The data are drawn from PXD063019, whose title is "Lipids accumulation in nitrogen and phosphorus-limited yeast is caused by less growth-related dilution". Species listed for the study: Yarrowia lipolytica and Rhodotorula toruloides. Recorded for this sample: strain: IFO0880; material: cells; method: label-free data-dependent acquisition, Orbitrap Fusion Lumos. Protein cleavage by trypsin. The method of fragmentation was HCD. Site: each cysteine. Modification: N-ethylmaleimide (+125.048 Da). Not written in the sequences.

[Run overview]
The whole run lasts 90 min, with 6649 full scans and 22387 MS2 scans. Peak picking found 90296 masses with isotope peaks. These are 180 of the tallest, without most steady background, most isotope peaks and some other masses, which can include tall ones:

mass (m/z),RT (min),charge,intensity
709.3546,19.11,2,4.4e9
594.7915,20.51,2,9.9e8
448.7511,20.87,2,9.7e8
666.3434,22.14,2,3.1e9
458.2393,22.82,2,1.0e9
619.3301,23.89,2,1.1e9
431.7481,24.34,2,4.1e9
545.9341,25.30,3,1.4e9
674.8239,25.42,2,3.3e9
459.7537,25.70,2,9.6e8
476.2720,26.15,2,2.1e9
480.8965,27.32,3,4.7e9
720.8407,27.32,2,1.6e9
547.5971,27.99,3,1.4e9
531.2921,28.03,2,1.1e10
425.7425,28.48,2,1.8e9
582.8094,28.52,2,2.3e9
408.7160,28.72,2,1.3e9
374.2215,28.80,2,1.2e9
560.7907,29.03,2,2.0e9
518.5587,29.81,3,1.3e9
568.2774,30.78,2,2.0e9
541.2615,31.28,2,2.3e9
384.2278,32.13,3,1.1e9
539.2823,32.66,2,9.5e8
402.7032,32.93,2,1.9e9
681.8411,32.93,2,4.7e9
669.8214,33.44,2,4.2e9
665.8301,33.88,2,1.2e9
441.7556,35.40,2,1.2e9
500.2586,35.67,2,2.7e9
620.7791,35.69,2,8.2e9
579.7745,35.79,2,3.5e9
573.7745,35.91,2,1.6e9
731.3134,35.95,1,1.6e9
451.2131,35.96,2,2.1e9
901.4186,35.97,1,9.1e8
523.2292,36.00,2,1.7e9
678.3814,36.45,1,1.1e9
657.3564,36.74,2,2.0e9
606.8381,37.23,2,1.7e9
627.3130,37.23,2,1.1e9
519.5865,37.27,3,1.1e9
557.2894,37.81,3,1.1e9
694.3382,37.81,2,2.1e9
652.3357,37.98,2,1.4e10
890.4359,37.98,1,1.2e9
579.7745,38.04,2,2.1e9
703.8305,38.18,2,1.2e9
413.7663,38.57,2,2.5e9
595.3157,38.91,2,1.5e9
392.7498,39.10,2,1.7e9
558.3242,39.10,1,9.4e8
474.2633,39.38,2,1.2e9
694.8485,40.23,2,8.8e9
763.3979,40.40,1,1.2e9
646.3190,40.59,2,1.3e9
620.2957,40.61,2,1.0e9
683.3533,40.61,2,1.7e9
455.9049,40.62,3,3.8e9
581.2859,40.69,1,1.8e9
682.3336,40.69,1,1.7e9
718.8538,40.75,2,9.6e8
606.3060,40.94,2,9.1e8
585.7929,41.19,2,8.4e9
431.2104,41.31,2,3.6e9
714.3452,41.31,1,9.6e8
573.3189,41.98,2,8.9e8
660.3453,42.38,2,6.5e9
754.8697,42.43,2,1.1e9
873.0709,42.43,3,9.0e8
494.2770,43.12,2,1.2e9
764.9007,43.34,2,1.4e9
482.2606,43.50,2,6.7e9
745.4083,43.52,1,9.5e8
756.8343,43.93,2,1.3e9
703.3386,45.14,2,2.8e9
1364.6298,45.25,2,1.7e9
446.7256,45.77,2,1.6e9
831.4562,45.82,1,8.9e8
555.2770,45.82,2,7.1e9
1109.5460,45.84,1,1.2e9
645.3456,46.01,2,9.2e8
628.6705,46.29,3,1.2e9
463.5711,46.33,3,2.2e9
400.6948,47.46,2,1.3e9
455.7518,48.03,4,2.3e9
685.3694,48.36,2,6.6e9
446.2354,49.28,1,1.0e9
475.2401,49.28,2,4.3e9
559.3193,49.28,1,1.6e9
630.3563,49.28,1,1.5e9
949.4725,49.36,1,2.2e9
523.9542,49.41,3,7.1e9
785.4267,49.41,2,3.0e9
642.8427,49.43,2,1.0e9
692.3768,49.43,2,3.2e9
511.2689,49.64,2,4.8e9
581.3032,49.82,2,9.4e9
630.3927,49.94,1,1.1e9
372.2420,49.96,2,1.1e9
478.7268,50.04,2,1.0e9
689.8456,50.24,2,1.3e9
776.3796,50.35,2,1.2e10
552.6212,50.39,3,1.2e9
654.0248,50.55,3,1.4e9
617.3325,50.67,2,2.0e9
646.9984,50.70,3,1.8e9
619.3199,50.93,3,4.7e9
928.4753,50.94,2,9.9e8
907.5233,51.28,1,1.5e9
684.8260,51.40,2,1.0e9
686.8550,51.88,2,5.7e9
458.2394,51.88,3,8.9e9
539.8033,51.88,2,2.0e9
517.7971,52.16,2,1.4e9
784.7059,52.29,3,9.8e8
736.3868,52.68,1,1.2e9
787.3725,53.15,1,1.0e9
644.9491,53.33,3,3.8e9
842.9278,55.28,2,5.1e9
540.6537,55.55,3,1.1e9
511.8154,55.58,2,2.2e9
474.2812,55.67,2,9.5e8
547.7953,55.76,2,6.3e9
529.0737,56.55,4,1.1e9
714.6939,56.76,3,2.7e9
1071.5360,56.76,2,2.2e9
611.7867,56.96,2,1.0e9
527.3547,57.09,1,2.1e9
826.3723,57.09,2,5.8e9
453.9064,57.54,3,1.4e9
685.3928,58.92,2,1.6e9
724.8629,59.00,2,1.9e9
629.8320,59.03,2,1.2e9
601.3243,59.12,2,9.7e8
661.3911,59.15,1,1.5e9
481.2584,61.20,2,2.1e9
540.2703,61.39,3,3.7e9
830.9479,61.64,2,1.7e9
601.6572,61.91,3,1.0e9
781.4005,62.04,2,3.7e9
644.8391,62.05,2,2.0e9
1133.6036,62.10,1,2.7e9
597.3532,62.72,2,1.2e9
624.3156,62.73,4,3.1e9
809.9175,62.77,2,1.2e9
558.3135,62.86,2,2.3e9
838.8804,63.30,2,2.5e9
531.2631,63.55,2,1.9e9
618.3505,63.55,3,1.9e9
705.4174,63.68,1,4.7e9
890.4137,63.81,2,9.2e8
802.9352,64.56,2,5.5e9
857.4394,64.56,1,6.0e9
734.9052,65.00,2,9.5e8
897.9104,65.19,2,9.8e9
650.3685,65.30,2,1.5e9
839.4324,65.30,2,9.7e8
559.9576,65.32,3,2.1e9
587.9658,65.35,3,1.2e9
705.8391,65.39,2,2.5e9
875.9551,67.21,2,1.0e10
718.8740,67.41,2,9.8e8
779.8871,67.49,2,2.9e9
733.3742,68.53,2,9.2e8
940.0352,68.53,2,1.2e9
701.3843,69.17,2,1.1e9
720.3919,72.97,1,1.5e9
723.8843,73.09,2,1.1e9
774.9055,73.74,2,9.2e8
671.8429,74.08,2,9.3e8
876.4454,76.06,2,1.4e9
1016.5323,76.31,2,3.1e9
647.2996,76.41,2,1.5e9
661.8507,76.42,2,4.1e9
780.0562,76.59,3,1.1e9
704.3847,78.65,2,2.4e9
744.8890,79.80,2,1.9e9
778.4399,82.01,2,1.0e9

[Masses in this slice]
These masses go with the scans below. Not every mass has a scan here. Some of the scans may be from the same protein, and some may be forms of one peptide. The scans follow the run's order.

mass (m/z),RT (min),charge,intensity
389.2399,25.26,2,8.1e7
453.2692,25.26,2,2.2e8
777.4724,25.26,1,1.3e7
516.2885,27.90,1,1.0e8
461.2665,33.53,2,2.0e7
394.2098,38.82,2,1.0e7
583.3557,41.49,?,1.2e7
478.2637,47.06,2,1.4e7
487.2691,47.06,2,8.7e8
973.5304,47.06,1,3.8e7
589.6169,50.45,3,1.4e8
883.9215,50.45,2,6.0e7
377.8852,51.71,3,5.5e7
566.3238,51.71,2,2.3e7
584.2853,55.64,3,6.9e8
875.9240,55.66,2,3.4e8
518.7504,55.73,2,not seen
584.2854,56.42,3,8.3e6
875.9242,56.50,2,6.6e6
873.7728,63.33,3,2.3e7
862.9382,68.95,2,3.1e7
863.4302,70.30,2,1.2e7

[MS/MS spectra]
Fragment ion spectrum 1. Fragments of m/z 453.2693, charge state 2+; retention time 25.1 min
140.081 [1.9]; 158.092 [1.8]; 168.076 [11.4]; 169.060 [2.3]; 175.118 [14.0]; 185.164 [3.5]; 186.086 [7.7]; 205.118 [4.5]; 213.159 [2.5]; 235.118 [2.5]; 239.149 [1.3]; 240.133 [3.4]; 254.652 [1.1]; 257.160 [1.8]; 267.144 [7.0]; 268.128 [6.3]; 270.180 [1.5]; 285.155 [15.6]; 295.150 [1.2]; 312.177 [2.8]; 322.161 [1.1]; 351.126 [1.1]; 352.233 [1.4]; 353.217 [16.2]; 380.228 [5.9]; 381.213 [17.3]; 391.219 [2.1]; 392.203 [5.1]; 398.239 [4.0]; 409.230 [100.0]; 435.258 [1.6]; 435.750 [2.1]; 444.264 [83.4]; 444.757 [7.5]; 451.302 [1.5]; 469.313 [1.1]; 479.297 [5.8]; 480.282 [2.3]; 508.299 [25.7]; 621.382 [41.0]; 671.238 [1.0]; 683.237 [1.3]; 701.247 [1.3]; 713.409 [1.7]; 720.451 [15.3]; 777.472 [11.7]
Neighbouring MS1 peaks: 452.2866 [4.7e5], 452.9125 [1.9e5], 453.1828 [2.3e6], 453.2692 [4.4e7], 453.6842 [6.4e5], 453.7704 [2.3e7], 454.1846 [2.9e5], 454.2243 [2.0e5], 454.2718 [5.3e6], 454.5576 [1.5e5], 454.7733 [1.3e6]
Putative IDs:
1. QGVLVPHR 99%
What each peak is:
a2	158.09
b2-H2O	168.08
b2-NH3	169.06
y1	175.12
internal VL-CO	185.16
b2	186.09
internal VL	213.16
internal PH	235.12
y4^2	254.65
a3	257.16
b3-H2O	267.14
b3-NH3	268.13
internal GVL	270.18
b3	285.16
y2-NH3	295.15
y2	312.18
b4-H2O	380.23
b4-NH3	381.21
y3-H2O	391.22
y3-NH3	392.20
b4	398.24
y3	409.23
prec-H2O^2	444.26
prec-NH3^2	444.76
b5-H2O	479.30
b5-NH3	480.28
y4	508.30
y5	621.38
b7-H2O	713.41
y6	720.45
y7	777.47

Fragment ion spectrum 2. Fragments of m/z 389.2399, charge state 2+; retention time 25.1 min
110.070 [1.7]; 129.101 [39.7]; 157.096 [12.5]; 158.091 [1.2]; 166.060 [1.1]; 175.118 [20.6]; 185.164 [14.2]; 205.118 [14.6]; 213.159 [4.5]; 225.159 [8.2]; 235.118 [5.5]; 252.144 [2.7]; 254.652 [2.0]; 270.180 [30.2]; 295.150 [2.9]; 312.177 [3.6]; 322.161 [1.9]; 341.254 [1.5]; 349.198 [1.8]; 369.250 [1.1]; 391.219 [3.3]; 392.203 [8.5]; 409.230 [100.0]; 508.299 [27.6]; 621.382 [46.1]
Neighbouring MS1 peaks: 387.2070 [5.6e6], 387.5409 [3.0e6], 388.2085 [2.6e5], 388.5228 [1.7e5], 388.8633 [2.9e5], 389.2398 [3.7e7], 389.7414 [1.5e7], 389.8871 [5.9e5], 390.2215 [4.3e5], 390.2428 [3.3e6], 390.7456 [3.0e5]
Compared with scan 1, this peptide measures about 128.06 Da lighter. The two peak together, so the shorter may have broken off the longer in the ion source. Shared peaks include that scan's y1, y2, y3, y4, y4^2 and y5. Moved by the same mass: scan 1's b3 to 157.10 (b2 here), b4 to 270.18 (b3 here).
Putative IDs:
1. GVLVPHR 99%
What each peak is:
immonium H	110.07
a2	129.10
b2	157.10
y1-NH3	158.09
y1	175.12
internal VL-CO	185.16
internal VL	213.16
internal PH	235.12
y4^2	254.65
b3	270.18
y2-NH3	295.15
y2	312.18
a4	341.25
b4	369.25
y3-H2O	391.22
y3-NH3	392.20
y3	409.23
y4	508.30
y5	621.38

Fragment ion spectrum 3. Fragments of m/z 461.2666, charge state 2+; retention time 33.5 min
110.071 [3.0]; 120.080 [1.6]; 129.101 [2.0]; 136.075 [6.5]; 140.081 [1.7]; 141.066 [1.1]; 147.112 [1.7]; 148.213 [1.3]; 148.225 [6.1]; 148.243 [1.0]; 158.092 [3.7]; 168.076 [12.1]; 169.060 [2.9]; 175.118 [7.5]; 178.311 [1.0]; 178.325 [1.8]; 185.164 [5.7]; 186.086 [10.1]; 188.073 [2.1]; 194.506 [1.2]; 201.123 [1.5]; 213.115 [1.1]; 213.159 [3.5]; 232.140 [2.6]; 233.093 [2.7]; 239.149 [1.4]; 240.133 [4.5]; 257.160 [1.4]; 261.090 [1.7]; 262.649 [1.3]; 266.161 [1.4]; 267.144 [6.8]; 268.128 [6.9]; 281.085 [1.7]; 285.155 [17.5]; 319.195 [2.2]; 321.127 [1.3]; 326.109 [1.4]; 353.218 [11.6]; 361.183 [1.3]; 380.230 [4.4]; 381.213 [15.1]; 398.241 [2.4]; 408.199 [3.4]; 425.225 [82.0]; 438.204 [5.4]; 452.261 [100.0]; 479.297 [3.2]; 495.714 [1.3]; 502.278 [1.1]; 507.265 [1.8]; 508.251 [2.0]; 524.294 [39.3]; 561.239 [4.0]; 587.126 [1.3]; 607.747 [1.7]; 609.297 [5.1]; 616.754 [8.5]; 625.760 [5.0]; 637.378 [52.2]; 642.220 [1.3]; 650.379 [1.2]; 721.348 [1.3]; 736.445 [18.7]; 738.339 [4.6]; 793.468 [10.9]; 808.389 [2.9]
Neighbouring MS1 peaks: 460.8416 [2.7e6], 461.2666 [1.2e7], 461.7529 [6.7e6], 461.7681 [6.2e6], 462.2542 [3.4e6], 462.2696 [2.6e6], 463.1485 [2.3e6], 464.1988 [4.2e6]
Compared with scan 1, the neutral mass is about 15.99 Da heavier. The peaks in common include scan 1's b2, b3, b4 and y1. Shifted by that mass, divided by the ion's charge: scan 1's y3 to 425.23, y4 to 524.29, y4^2 to 262.65, y5 to 637.38, y6 to 736.45.
Putative IDs:
1. QGVLVPH[Oxidation]R 65%
2. QGVLVP[Oxidation]HR 10%
3. another sequence or form 25%
These differ only in where the modification sits.
What each peak is under the best match:
immonium H	110.07
a2	158.09
b2-H2O	168.08
b2-NH3	169.06
y1	175.12
internal VL-CO	185.16
b2	186.09
internal VL	213.16
a3	257.16
y4^2	262.65
b3-H2O	267.14
b3-NH3	268.13
b3	285.16
y5^2	319.20
b4-H2O	380.23
b4-NH3	381.21
b4	398.24
y3-NH3	408.20
y3	425.23
prec-H2O^2	452.26
b5-H2O	479.30
y4-NH3	507.27
y4	524.29
y5	637.38
y6	736.45
y7	793.47

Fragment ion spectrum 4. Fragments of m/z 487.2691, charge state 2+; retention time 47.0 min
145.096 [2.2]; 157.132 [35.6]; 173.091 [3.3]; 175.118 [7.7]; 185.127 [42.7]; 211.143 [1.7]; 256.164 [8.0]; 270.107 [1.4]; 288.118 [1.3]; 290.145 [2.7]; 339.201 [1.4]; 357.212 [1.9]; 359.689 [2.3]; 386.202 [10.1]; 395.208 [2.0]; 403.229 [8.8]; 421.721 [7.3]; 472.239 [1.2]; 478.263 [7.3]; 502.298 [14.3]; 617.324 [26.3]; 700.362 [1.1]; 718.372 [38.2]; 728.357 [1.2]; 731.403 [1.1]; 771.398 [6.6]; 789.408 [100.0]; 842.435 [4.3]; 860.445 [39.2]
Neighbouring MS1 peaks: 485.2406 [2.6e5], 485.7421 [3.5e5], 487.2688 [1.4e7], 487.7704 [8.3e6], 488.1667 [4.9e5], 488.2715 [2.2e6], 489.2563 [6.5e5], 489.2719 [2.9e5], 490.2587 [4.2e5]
Putative IDs:
1. LAATDVLDR 99%
What each peak is:
internal AT-CO	145.10
a2	157.13
internal AT	173.09
y1	175.12
b2	185.13
b3	256.16
internal ATD-H2O	270.11
internal ATD	288.12
y2	290.15
b4-H2O	339.20
b4	357.21
y6^2	359.69
y3-NH3	386.20
y7^2	395.21
y3	403.23
y8-H2O^2	421.72
b5	472.24
prec-H2O^2	478.26
y4	502.30
y5	617.32
y6-H2O	700.36
y6	718.37
y7-H2O	771.40
y7	789.41
y8-H2O	842.44
y8	860.45

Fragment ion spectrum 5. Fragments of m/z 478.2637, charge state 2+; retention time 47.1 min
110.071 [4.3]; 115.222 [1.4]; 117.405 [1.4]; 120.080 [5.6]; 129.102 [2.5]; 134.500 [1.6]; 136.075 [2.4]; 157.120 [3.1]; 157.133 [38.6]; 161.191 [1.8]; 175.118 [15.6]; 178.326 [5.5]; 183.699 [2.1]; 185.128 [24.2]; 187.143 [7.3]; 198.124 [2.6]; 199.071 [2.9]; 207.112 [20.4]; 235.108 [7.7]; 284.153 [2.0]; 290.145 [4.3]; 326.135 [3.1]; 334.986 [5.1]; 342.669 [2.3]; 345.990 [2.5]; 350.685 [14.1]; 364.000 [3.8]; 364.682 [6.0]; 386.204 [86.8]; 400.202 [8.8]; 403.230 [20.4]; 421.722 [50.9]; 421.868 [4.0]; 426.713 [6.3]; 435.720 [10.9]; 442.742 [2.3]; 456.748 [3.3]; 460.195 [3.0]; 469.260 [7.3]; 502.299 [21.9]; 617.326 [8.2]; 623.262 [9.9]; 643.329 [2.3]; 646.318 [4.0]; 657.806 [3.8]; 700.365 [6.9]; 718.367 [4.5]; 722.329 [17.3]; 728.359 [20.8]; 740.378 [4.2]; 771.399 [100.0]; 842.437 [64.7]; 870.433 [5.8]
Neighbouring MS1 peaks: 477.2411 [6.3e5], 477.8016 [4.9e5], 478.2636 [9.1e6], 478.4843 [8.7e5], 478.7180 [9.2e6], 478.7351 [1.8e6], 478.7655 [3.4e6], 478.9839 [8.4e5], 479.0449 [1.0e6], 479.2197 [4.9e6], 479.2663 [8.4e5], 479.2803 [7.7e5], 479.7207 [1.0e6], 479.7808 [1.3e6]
Against scan 4, the neutral mass is about 18.01 Da lighter. The peaks in common include that scan's b2, y1, y2, y3, y4 and y5. Moved by the same mass, divided by the ion's charge: that scan's y6 to 700.37, y6^2 to 350.69, y7 to 771.40, y7^2 to 386.20, y8 to 842.44.
Putative IDs:
1. LAAT[Dehydrated]DVLDR 85%
2. another sequence or form 15%
What each peak is:
a2	157.13
y1	175.12
b2	185.13
internal T[Dehydrated]D	199.07
y2	290.15
y6^2	350.69
y7^2	386.20
y3	403.23
y8^2	421.72
prec-H2O^2	469.26
y4	502.30
y5	617.33
y6	700.37
y7	771.40
y8	842.44

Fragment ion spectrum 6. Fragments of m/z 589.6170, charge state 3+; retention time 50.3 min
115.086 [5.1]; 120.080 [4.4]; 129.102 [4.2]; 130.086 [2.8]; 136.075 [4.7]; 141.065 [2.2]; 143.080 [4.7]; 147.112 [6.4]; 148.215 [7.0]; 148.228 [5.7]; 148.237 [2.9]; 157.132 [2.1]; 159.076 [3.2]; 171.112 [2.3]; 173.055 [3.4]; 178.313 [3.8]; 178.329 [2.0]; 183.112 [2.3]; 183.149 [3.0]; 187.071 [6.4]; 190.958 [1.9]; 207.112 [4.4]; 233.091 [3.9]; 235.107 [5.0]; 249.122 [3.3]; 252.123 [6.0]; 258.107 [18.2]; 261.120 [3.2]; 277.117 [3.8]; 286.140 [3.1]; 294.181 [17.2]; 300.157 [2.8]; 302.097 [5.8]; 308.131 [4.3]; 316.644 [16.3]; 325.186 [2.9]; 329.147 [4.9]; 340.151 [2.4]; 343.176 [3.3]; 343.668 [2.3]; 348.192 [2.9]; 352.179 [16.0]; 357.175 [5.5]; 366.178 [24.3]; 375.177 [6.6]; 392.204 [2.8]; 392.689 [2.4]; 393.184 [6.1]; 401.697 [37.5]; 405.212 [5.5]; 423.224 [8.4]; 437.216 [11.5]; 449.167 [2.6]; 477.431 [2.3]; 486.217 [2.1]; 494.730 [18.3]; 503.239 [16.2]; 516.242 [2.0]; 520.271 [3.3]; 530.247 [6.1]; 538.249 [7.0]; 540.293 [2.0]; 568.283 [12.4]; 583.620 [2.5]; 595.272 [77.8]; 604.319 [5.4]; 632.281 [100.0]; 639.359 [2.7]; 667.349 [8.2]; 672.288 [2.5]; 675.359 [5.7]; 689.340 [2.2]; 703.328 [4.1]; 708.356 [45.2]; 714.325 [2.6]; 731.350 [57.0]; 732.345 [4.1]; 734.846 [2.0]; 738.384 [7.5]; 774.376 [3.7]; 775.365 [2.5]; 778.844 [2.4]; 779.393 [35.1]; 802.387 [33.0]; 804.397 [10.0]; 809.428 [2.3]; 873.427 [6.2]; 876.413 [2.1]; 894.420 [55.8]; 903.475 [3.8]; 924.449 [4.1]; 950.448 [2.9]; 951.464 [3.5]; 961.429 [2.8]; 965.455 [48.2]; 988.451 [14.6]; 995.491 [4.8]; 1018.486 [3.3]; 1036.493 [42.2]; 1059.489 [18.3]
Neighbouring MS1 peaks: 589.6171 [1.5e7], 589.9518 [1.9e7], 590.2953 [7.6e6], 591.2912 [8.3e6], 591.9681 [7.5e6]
Putative IDs:
1. RM[Oxidation]AQEVAADALGDEFK 99%
What each peak is:
internal AA-CO	115.09
immonium F	120.08
y1-H2O	129.10
y1-NH3	130.09
internal AA	143.08
y1	147.11
internal AD-CO	159.08
internal VA	171.11
internal GD	173.06
internal AD	187.07
b4^2	252.12
internal QE	258.11
internal LGD	286.14
y2	294.18
internal EVA	300.16
internal GDE	302.10
b5-NH3^2	308.13
b5^2	316.64
internal AQE	329.15
internal QEV	357.18
b6^2	366.18
b3	375.18
b7-H2O^2	392.69
b7-NH3^2	393.18
b7^2	401.70
y3-H2O	405.21
y3	423.22
b8^2	437.22
internal GDEF	449.17
b4-NH3	486.22
b9^2	494.73
b4	503.24
b10^2	530.25
y4	538.25
y11^2	568.28
y5	595.27
b5	632.28
b6-CH4SO	667.35
y6	708.36
b6-NH3	714.33
b6	731.35
b7-CH4SO	738.38
y7	779.39
b7	802.39
b8-CH4SO	809.43
b8	873.43
y8-H2O	876.41
y8	894.42
b9-CH4SO	924.45
y9	965.46
b9	988.45
b10-CH4SO	995.49
y10-H2O	1018.49
y10	1036.49
b10	1059.49
Looks chimeric with: EFVEAGAMAVR [z=2] - b2 277.12, y6 604.32, y7 675.36, y8 804.40, y9 903.48

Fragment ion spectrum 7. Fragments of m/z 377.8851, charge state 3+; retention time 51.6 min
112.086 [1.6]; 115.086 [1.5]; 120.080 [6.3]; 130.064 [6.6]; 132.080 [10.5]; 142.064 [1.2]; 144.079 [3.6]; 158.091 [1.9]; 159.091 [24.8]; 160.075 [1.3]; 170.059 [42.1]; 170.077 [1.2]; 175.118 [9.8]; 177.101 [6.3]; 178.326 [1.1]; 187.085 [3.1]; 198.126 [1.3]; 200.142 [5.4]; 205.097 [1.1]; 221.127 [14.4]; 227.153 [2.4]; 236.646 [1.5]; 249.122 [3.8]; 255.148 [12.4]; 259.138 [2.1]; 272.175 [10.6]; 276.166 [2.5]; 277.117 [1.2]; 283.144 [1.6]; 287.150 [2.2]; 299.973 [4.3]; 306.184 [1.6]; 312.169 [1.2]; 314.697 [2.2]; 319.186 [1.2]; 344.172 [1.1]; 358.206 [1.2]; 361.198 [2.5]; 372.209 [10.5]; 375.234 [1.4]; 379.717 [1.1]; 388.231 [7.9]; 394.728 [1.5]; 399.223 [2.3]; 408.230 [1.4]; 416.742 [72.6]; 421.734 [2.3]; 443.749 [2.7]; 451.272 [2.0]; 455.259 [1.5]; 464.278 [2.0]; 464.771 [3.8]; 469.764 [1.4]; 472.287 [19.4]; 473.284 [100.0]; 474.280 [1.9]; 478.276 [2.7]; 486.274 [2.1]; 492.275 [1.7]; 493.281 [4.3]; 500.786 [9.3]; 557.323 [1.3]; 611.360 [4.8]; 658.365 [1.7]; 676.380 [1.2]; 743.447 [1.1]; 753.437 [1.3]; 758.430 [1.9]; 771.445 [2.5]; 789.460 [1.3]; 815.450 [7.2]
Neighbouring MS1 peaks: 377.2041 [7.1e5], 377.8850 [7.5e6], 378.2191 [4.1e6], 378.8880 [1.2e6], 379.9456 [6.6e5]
Putative IDs:
1. WLGFRPVTR 99%
What each peak is:
immonium R-NH3	112.09
immonium F	120.08
y1-NH3	158.09
immonium W	159.09
y1	175.12
internal GF-CO	177.10
internal GF	205.10
y4^2	236.65
y2-NH3	259.14
a2	272.18
y2	276.17
y5-NH3^2	306.18
y5^2	314.70
y3-NH3	358.21
internal GFR	361.20
prec-NH3^3	372.21
y3	375.23
y6-NH3^2	379.72
y6^2	388.23
y7-NH3^2	408.23
y7^2	416.74
y4-NH3	455.26
y8-H2O^2	464.28
y8-NH3^2	464.77
y4	472.29
y8^2	473.28
internal LGFR	474.28
y5-NH3	611.36
y6-NH3	758.43
y7-NH3	815.45

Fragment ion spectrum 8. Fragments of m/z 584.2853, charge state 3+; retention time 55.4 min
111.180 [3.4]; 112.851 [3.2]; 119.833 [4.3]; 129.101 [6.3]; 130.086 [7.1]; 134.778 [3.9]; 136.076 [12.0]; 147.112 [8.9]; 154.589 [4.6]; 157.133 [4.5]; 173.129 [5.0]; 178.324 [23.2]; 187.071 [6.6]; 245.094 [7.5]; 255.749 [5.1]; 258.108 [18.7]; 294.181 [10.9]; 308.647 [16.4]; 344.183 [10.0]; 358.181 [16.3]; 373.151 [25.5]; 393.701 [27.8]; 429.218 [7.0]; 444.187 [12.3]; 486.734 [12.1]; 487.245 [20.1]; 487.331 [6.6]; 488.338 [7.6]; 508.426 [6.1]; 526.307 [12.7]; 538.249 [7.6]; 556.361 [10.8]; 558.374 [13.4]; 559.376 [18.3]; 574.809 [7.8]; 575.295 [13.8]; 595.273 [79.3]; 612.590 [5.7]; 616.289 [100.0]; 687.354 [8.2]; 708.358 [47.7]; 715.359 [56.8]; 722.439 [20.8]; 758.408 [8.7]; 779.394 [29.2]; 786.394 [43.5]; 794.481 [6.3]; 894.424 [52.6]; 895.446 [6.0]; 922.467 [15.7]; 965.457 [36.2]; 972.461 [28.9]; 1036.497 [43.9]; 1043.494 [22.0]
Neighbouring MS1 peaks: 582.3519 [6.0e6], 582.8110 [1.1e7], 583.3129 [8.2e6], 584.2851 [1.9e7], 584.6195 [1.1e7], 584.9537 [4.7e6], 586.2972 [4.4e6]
Against scan 6, this peptide measures about 16.00 Da lighter. Recurring here: that scan's y2, y4, y5, y6, y7, y8, y9 and y10. Shifted by that mass, divided by the ion's charge: scan 6's b4 to 487.25, b5 to 616.29, b5^2 to 308.65, b6 to 715.36, b6^2 to 358.18.
Putative IDs:
1. RMAQEVAADALGDEFK 99%
What each peak is:
y1-H2O	129.10
y1-NH3	130.09
y1	147.11
internal AD	187.07
internal QE	258.11
y2	294.18
b5^2	308.65
b6^2	358.18
b7^2	393.70
b8^2	429.22
b9^2	486.73
b4	487.25
y4	538.25
y5	595.27
b5	616.29
y6	708.36
b6	715.36
y7	779.39
b7	786.39
y8	894.42
y9	965.46
b9	972.46
y10	1036.50
b10	1043.49

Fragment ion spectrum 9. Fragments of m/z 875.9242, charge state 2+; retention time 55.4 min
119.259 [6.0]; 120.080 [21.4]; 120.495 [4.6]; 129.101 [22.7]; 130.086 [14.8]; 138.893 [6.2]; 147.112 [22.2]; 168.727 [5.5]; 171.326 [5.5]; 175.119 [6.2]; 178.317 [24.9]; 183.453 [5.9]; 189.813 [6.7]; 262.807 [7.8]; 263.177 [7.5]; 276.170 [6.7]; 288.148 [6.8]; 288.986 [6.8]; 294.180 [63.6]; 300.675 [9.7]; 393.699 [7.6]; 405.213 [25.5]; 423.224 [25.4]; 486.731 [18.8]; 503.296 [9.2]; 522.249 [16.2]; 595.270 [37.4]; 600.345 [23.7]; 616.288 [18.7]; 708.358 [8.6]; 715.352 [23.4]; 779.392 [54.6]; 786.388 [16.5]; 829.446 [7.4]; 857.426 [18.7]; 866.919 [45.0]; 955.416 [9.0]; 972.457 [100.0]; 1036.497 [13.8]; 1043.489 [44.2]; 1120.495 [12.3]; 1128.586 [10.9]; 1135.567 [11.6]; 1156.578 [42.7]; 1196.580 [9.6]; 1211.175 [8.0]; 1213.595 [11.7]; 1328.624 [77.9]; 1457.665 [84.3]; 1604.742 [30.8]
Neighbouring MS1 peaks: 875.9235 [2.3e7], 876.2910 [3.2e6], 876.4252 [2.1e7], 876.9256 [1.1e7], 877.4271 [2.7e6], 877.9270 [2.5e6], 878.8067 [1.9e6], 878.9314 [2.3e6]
The same neutral mass as scan 8, in a different charge state and at about the same time. Recurring here: that scan's b9^2, b10, y1, y2, y5, y6, y7 and y10.
Putative IDs:
1. RMAQEVAADALGDEFK 99%
What each peak is:
immonium F	120.08
y1-H2O	129.10
y1-NH3	130.09
y1	147.11
y2-H2O	276.17
b2	288.15
y2	294.18
y3-H2O	405.21
y3	423.22
b9^2	486.73
b10^2	522.25
y5	595.27
b5	616.29
y6	708.36
b6	715.35
y7	779.39
b7	786.39
b8	857.43
prec-H2O^2	866.92
b9-NH3	955.42
b9	972.46
y10	1036.50
b10	1043.49
a11	1128.59
y11	1135.57
b11	1156.58
b12-NH3	1196.58
b12	1213.60
b13	1328.62
b14	1457.67
b15	1604.74

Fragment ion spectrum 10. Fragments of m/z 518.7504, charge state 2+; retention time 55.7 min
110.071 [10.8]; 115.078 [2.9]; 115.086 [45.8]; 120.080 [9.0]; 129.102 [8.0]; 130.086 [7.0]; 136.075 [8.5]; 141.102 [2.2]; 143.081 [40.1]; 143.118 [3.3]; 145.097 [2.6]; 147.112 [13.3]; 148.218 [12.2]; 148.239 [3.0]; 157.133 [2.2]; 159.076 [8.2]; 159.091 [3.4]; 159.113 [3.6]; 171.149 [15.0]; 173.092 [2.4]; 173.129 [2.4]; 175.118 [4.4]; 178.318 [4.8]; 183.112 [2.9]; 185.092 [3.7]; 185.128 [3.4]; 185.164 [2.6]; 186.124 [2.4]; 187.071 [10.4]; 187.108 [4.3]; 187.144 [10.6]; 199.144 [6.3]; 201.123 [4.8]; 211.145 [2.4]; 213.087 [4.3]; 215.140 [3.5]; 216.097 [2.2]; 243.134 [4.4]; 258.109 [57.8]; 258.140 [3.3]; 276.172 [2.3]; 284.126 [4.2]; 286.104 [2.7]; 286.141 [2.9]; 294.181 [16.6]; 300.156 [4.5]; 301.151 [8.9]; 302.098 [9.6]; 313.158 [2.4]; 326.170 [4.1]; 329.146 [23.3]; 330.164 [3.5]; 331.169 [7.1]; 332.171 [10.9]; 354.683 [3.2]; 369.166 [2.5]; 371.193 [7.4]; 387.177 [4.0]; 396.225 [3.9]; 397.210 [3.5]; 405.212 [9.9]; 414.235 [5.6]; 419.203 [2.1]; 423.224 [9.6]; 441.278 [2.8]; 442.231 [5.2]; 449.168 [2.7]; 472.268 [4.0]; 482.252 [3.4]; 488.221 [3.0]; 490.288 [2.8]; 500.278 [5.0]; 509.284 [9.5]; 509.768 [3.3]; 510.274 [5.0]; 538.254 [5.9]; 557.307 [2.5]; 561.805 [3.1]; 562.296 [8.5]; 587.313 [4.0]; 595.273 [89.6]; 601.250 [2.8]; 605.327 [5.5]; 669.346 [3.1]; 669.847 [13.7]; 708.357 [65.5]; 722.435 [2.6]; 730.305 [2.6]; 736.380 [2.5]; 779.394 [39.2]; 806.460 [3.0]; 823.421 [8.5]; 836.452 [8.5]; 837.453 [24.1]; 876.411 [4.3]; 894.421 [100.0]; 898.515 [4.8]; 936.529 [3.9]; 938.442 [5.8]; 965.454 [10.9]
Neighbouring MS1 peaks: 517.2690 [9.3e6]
Against scan 9, this peptide measures about 714.35 Da lighter. Shared peaks include scan 9's y1, y2, y3, y5, y6 and y7. Moved by the same mass: scan 9's b8 to 143.08 (b2 here), b9 to 258.11 (b3 here), b10 to 329.15 (b4 here), b11 to 442.23 (b5 here).
Putative IDs:
1. AADALGDEFK 99%
What each peak is:
a2	115.09
immonium F	120.08
y1-H2O	129.10
y1-NH3	130.09
b2	143.08
y1	147.11
internal AL-CO	157.13
internal AD-CO	159.08
internal AL	185.13
internal AD	187.07
b3	258.11
y2-H2O	276.17
internal LGD	286.14
y2	294.18
internal DAL	300.16
a4	301.15
internal GDE	302.10
b4	329.15
y6^2	354.68
internal ADAL	371.19
y3-H2O	405.21
a5	414.24
y3	423.22
b5	442.23
internal GDEF	449.17
y4	538.25
y5	595.27
y6	708.36
y7	779.39
y8-H2O	876.41
y8	894.42
y9	965.45

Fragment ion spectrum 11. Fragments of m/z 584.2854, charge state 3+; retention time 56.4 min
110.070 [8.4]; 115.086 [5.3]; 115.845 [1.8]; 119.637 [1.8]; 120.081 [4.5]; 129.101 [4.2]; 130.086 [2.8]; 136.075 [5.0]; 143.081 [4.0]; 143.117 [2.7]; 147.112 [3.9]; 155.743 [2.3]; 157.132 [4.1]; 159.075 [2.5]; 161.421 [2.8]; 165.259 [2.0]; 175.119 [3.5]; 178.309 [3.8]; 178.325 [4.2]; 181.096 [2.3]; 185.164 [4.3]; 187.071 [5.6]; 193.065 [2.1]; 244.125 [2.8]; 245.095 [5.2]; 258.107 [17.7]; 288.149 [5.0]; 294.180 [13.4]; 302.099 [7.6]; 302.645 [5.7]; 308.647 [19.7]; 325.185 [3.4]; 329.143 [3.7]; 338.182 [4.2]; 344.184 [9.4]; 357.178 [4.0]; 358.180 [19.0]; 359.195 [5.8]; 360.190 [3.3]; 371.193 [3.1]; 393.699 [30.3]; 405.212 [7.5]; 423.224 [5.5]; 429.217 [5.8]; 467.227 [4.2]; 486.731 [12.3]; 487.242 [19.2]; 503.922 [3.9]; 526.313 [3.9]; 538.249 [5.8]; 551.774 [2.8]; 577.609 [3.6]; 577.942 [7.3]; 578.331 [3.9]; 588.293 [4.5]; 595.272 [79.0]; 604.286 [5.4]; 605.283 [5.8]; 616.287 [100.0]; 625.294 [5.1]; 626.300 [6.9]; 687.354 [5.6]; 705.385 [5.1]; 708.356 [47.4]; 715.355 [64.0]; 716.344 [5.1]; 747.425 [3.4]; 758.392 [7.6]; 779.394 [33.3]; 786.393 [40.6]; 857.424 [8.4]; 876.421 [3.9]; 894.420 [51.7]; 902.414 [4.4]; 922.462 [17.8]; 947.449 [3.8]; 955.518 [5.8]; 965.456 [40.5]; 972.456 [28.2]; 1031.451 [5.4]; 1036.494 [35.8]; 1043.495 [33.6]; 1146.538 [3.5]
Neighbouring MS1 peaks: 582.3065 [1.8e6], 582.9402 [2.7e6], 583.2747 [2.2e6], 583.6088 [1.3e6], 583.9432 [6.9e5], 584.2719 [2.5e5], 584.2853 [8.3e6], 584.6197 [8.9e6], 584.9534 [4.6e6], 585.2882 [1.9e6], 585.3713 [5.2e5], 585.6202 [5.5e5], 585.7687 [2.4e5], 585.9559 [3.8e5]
The same precursor as scan 8. Shared peaks include scan 8's y2, y4, y5, y6, y7, y8, y9 and y10.
Putative IDs:
1. RMAQEVAADALGDEFK 99%
What each peak is:
internal AA-CO	115.09
immonium F	120.08
y1-H2O	129.10
y1-NH3	130.09
internal AA	143.08
y1	147.11
internal AD-CO	159.08
internal AD	187.07
b4^2	244.13
internal QE	258.11
b2	288.15
y2	294.18
internal GDE	302.10
b5^2	308.65
internal AQE	329.14
internal QEV	357.18
b6^2	358.18
internal EVAA	371.19
b7^2	393.70
y3-H2O	405.21
y3	423.22
b8^2	429.22
b9^2	486.73
b4	487.24
y4	538.25
a5	588.29
y5	595.27
b5	616.29
y6	708.36
b6	715.36
a7	758.39
y7	779.39
b7	786.39
b8	857.42
y8	894.42
y9-H2O	947.45
y9	965.46
b9	972.46
y10	1036.49
b10	1043.50

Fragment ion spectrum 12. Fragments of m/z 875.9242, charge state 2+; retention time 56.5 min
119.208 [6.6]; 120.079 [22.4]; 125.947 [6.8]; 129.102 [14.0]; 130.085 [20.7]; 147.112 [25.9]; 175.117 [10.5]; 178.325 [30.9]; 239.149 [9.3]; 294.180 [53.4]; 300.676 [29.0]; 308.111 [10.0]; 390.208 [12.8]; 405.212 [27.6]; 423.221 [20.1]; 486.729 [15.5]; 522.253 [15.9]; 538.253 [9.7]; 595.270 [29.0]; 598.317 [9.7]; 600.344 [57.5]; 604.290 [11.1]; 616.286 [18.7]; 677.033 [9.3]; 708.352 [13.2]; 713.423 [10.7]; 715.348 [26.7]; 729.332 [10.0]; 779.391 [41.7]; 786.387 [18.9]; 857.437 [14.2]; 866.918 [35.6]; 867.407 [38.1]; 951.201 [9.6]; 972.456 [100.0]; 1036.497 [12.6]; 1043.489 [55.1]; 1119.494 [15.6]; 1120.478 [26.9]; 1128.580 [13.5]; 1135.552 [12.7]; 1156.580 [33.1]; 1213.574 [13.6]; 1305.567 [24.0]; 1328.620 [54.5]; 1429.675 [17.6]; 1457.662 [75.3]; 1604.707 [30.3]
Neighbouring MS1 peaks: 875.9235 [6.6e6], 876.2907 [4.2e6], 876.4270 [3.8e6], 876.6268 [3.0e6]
The same precursor as scan 9. Recurring here: scan 9's y1, y2, y3, y5, y6, y7, y10 and y11.
Putative IDs:
1. RMAQEVAADALGDEFK 99%
What each peak is:
immonium F	120.08
y1-H2O	129.10
y1-NH3	130.09
y1	147.11
y2	294.18
y3-H2O	405.21
y3	423.22
b9^2	486.73
b10^2	522.25
y4	538.25
y5	595.27
b5	616.29
y6	708.35
b6	715.35
b14^2	729.33
y7	779.39
b7	786.39
b8	857.44
prec-H2O^2	866.92
prec-NH3^2	867.41
b9	972.46
y10	1036.50
b10	1043.49
a11	1128.58
y11	1135.55
b11	1156.58
b13	1328.62
a14	1429.68
b14	1457.66
b15	1604.71

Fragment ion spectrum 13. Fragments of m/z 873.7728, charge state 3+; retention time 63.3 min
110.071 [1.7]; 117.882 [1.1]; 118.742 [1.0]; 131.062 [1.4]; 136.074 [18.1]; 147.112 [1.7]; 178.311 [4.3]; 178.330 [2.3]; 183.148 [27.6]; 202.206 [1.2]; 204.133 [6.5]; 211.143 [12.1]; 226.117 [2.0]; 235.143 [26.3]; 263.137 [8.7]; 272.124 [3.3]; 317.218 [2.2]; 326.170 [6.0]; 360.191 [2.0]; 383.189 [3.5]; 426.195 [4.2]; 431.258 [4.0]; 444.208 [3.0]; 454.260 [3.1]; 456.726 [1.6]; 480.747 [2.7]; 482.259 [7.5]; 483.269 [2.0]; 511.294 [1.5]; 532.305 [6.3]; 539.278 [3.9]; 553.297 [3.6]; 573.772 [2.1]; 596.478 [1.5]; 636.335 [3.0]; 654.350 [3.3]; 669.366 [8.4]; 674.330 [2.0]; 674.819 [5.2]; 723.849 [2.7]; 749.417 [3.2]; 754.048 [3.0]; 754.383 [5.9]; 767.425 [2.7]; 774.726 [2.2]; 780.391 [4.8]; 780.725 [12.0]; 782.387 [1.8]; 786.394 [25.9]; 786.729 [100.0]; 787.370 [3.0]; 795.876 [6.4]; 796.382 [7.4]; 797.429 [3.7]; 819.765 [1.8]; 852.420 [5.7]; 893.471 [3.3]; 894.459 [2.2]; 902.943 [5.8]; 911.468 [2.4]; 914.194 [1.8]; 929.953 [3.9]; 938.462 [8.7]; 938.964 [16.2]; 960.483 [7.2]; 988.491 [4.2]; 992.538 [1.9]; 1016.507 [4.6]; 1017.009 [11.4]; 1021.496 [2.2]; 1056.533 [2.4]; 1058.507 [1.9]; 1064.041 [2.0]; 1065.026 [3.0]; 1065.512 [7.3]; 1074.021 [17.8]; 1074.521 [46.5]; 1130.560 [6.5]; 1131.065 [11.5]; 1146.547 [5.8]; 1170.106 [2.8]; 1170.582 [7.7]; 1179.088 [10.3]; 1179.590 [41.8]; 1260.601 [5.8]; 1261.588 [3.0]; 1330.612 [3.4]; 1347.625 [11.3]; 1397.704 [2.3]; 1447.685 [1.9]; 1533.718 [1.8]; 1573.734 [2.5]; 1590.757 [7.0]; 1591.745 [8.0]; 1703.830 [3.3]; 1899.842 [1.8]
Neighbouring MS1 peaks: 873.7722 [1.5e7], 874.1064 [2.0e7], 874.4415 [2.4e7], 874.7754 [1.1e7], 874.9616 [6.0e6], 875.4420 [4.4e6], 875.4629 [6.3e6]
Putative IDs:
1. YVPLDGVATIGSVSNADYQHTNLGK 99%
What each peak is:
immonium H	110.07
immonium Y	136.07
y1	147.11
y2	204.13
a2	235.14
b2	263.14
internal DGV	272.12
y3	317.22
internal PLD	326.17
b3	360.19
internal PLDG	383.19
y4	431.26
y8^2	480.75
internal PLDGV	482.26
y5	532.31
internal PLDGVA	553.30
y10^2	573.77
y6	669.37
y13^2	723.85
y22^3	754.05
y22^3 isotope	754.38
y7-NH3	780.39
y23^3	786.39
y15-NH3^2	787.37
y15^2	795.88
y15^2 isotope	796.38
y7	797.43
y16^2	852.42
y17^2	902.94
y18-NH3^2	929.95
y18^2	938.46
y18^2 isotope	938.96
y8	960.48
y20^2	1016.51
y21-H2O^2	1065.03
y21-NH3^2	1065.51
y21^2	1074.02
y22^2	1130.56
y22^2 isotope	1131.07
y10	1146.55
y23-NH3^2	1170.58
y23^2	1179.09
y11	1260.60
y12-NH3	1330.61
y12	1347.63
y14	1533.72
y15-NH3	1573.73
y15	1590.76
y16	1703.83

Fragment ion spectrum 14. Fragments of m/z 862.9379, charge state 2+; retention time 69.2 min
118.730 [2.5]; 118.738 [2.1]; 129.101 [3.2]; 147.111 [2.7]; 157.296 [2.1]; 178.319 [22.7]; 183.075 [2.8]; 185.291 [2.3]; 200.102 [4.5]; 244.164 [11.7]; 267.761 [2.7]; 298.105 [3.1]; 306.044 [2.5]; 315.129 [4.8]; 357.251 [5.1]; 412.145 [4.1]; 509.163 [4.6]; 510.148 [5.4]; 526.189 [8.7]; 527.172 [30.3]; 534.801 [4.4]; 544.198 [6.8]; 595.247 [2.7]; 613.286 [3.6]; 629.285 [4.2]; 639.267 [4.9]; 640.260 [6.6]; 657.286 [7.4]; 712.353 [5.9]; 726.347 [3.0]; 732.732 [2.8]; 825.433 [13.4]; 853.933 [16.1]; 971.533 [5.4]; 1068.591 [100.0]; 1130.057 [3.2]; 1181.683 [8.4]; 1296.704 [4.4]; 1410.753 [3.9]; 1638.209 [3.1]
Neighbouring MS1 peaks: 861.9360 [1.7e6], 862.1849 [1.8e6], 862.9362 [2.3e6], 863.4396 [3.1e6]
Putative IDs:
1. QGENDIPGLTDEVLPK 99%
What each peak is:
y1-H2O	129.10
y1	147.11
y2	244.16
b3-NH3	298.11
b3	315.13
y3	357.25
b4-NH3	412.15
b5-H2O	526.19
b5-NH3	527.17
y10^2	534.80
b5	544.20
internal PGLTDE	613.29
a6	629.29
b6-H2O	639.27
b6-NH3	640.26
b6	657.29
prec-H2O^2	853.93
y9	971.53
y10	1068.59
y11	1181.68
y12	1296.70
y13	1410.75

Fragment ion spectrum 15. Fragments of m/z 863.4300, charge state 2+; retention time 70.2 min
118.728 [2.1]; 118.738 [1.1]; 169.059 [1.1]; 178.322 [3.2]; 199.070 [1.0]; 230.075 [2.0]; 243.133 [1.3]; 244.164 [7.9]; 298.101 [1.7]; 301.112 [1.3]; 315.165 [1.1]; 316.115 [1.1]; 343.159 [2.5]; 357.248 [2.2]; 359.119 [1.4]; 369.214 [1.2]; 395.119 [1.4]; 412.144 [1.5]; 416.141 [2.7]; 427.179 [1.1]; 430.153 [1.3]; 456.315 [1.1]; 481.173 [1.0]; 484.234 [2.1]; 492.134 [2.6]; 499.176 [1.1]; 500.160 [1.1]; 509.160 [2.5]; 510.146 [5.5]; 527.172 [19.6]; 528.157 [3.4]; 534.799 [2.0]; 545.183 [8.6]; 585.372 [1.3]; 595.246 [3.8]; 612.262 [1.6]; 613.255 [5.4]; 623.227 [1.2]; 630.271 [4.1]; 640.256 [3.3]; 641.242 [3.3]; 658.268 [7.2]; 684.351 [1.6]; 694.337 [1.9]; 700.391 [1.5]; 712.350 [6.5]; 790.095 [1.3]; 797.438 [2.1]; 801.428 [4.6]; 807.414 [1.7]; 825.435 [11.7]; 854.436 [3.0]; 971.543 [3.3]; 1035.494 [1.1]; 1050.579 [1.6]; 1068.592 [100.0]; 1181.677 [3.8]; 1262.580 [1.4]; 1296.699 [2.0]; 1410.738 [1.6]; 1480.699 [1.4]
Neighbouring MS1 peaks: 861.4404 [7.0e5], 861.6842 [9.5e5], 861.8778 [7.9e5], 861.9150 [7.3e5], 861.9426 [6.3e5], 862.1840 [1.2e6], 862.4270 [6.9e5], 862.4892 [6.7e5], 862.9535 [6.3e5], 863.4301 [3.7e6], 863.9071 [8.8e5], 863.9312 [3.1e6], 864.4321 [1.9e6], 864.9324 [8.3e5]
Compared with scan 14, the neutral mass is about 0.98 Da heavier. The peaks in common include that scan's y2, y3, y9, y10, y10^2, y11, y12 and y13. Moved by the same mass: scan 14's b3 to 316.12, b5 to 545.18, b6 to 658.27.
Putative IDs:
1. Q[Deamidated]GENDIPGLTDEVLPK 95%
What each peak is:
b2-H2O	169.06
internal ND	230.08
y2	244.16
b3-H2O	298.10
internal GEN	301.11
b3	316.12
internal NDI	343.16
y3	357.25
internal END	359.12
internal PGLT	369.21
b4-H2O	412.14
internal GEND	416.14
b4	430.15
y4	456.32
b5-H2O	527.17
b5-NH3	528.16
y10^2	534.80
b5	545.18
y5	585.37
a6	630.27
b6-H2O	640.26
b6-NH3	641.24
b6	658.27
y6	700.39
y7	801.43
prec-H2O^2	854.44
y9	971.54
y10-H2O	1050.58
y10	1068.59
y11	1181.68
y12	1296.70
y13	1410.74

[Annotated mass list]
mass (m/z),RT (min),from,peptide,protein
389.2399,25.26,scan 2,GVLVPHR,40S ribosomal protein S6 (A0A061BFS2)
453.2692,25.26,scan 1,QGVLVPHR,40S ribosomal protein S6 (A0A061BFS2)
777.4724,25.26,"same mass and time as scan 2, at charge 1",GVLVPHR,40S ribosomal protein S6 (A0A061BFS2)
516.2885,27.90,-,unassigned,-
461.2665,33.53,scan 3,QGVLVPH[Oxidation]R (uncertain),"40S ribosomal protein S6 (A0A061BFS2), if the peptide is right"
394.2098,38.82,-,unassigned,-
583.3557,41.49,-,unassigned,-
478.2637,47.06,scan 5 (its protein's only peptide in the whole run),LAAT[Dehydrated]DVLDR,MICOS complex subunit (A0A0K3CTC8) (rests on one peptide)
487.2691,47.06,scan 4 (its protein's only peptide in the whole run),LAATDVLDR,MICOS complex subunit (A0A0K3CTC8) (rests on one peptide)
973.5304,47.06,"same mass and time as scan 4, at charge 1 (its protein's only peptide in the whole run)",LAATDVLDR,MICOS complex subunit (A0A0K3CTC8) (rests on one peptide)
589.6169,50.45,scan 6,RM[Oxidation]AQEVAADALGDEFK,40S ribosomal protein S6 (A0A061BFS2)
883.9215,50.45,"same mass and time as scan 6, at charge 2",RM[Oxidation]AQEVAADALGDEFK,40S ribosomal protein S6 (A0A061BFS2)
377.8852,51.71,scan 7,WLGFRPVTR,Large ribosomal subunit protein uL2m (A0A0K3CFA8)
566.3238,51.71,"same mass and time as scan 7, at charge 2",WLGFRPVTR,Large ribosomal subunit protein uL2m (A0A0K3CFA8)
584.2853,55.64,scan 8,RMAQEVAADALGDEFK,40S ribosomal protein S6 (A0A061BFS2)
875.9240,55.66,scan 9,RMAQEVAADALGDEFK,40S ribosomal protein S6 (A0A061BFS2)
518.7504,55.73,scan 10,AADALGDEFK,40S ribosomal protein S6 (A0A061BFS2)
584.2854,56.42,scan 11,RMAQEVAADALGDEFK,40S ribosomal protein S6 (A0A061BFS2)
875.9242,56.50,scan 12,RMAQEVAADALGDEFK,40S ribosomal protein S6 (A0A061BFS2)
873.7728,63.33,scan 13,YVPLDGVATIGSVSNADYQHTNLGK,Large ribosomal subunit protein uL2m (A0A0K3CFA8)
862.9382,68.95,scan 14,QGENDIPGLTDEVLPK,40S ribosomal protein S6 (A0A061BFS2)
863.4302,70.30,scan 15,Q[Deamidated]GENDIPGLTDEVLPK,40S ribosomal protein S6 (A0A061BFS2)

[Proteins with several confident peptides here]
- Scans 1, 2, 6, 8, 9, 10, 11, 12, 14 and 15: 5 peptides of 40S ribosomal protein S6 (RHTO0S_20e01816g, A0A061BFS2). These scans cover residues 31-46, 65-72 and 116-131 of its 238 residues. Scan 3 may belong here too.
- Scans 7 and 13: 2 peptides of Large ribosomal subunit protein uL2m (FGENESH: predicted gene_8.105, A0A0K3CFA8). These scans cover residues 304-328 and 334-342 of its 407 residues.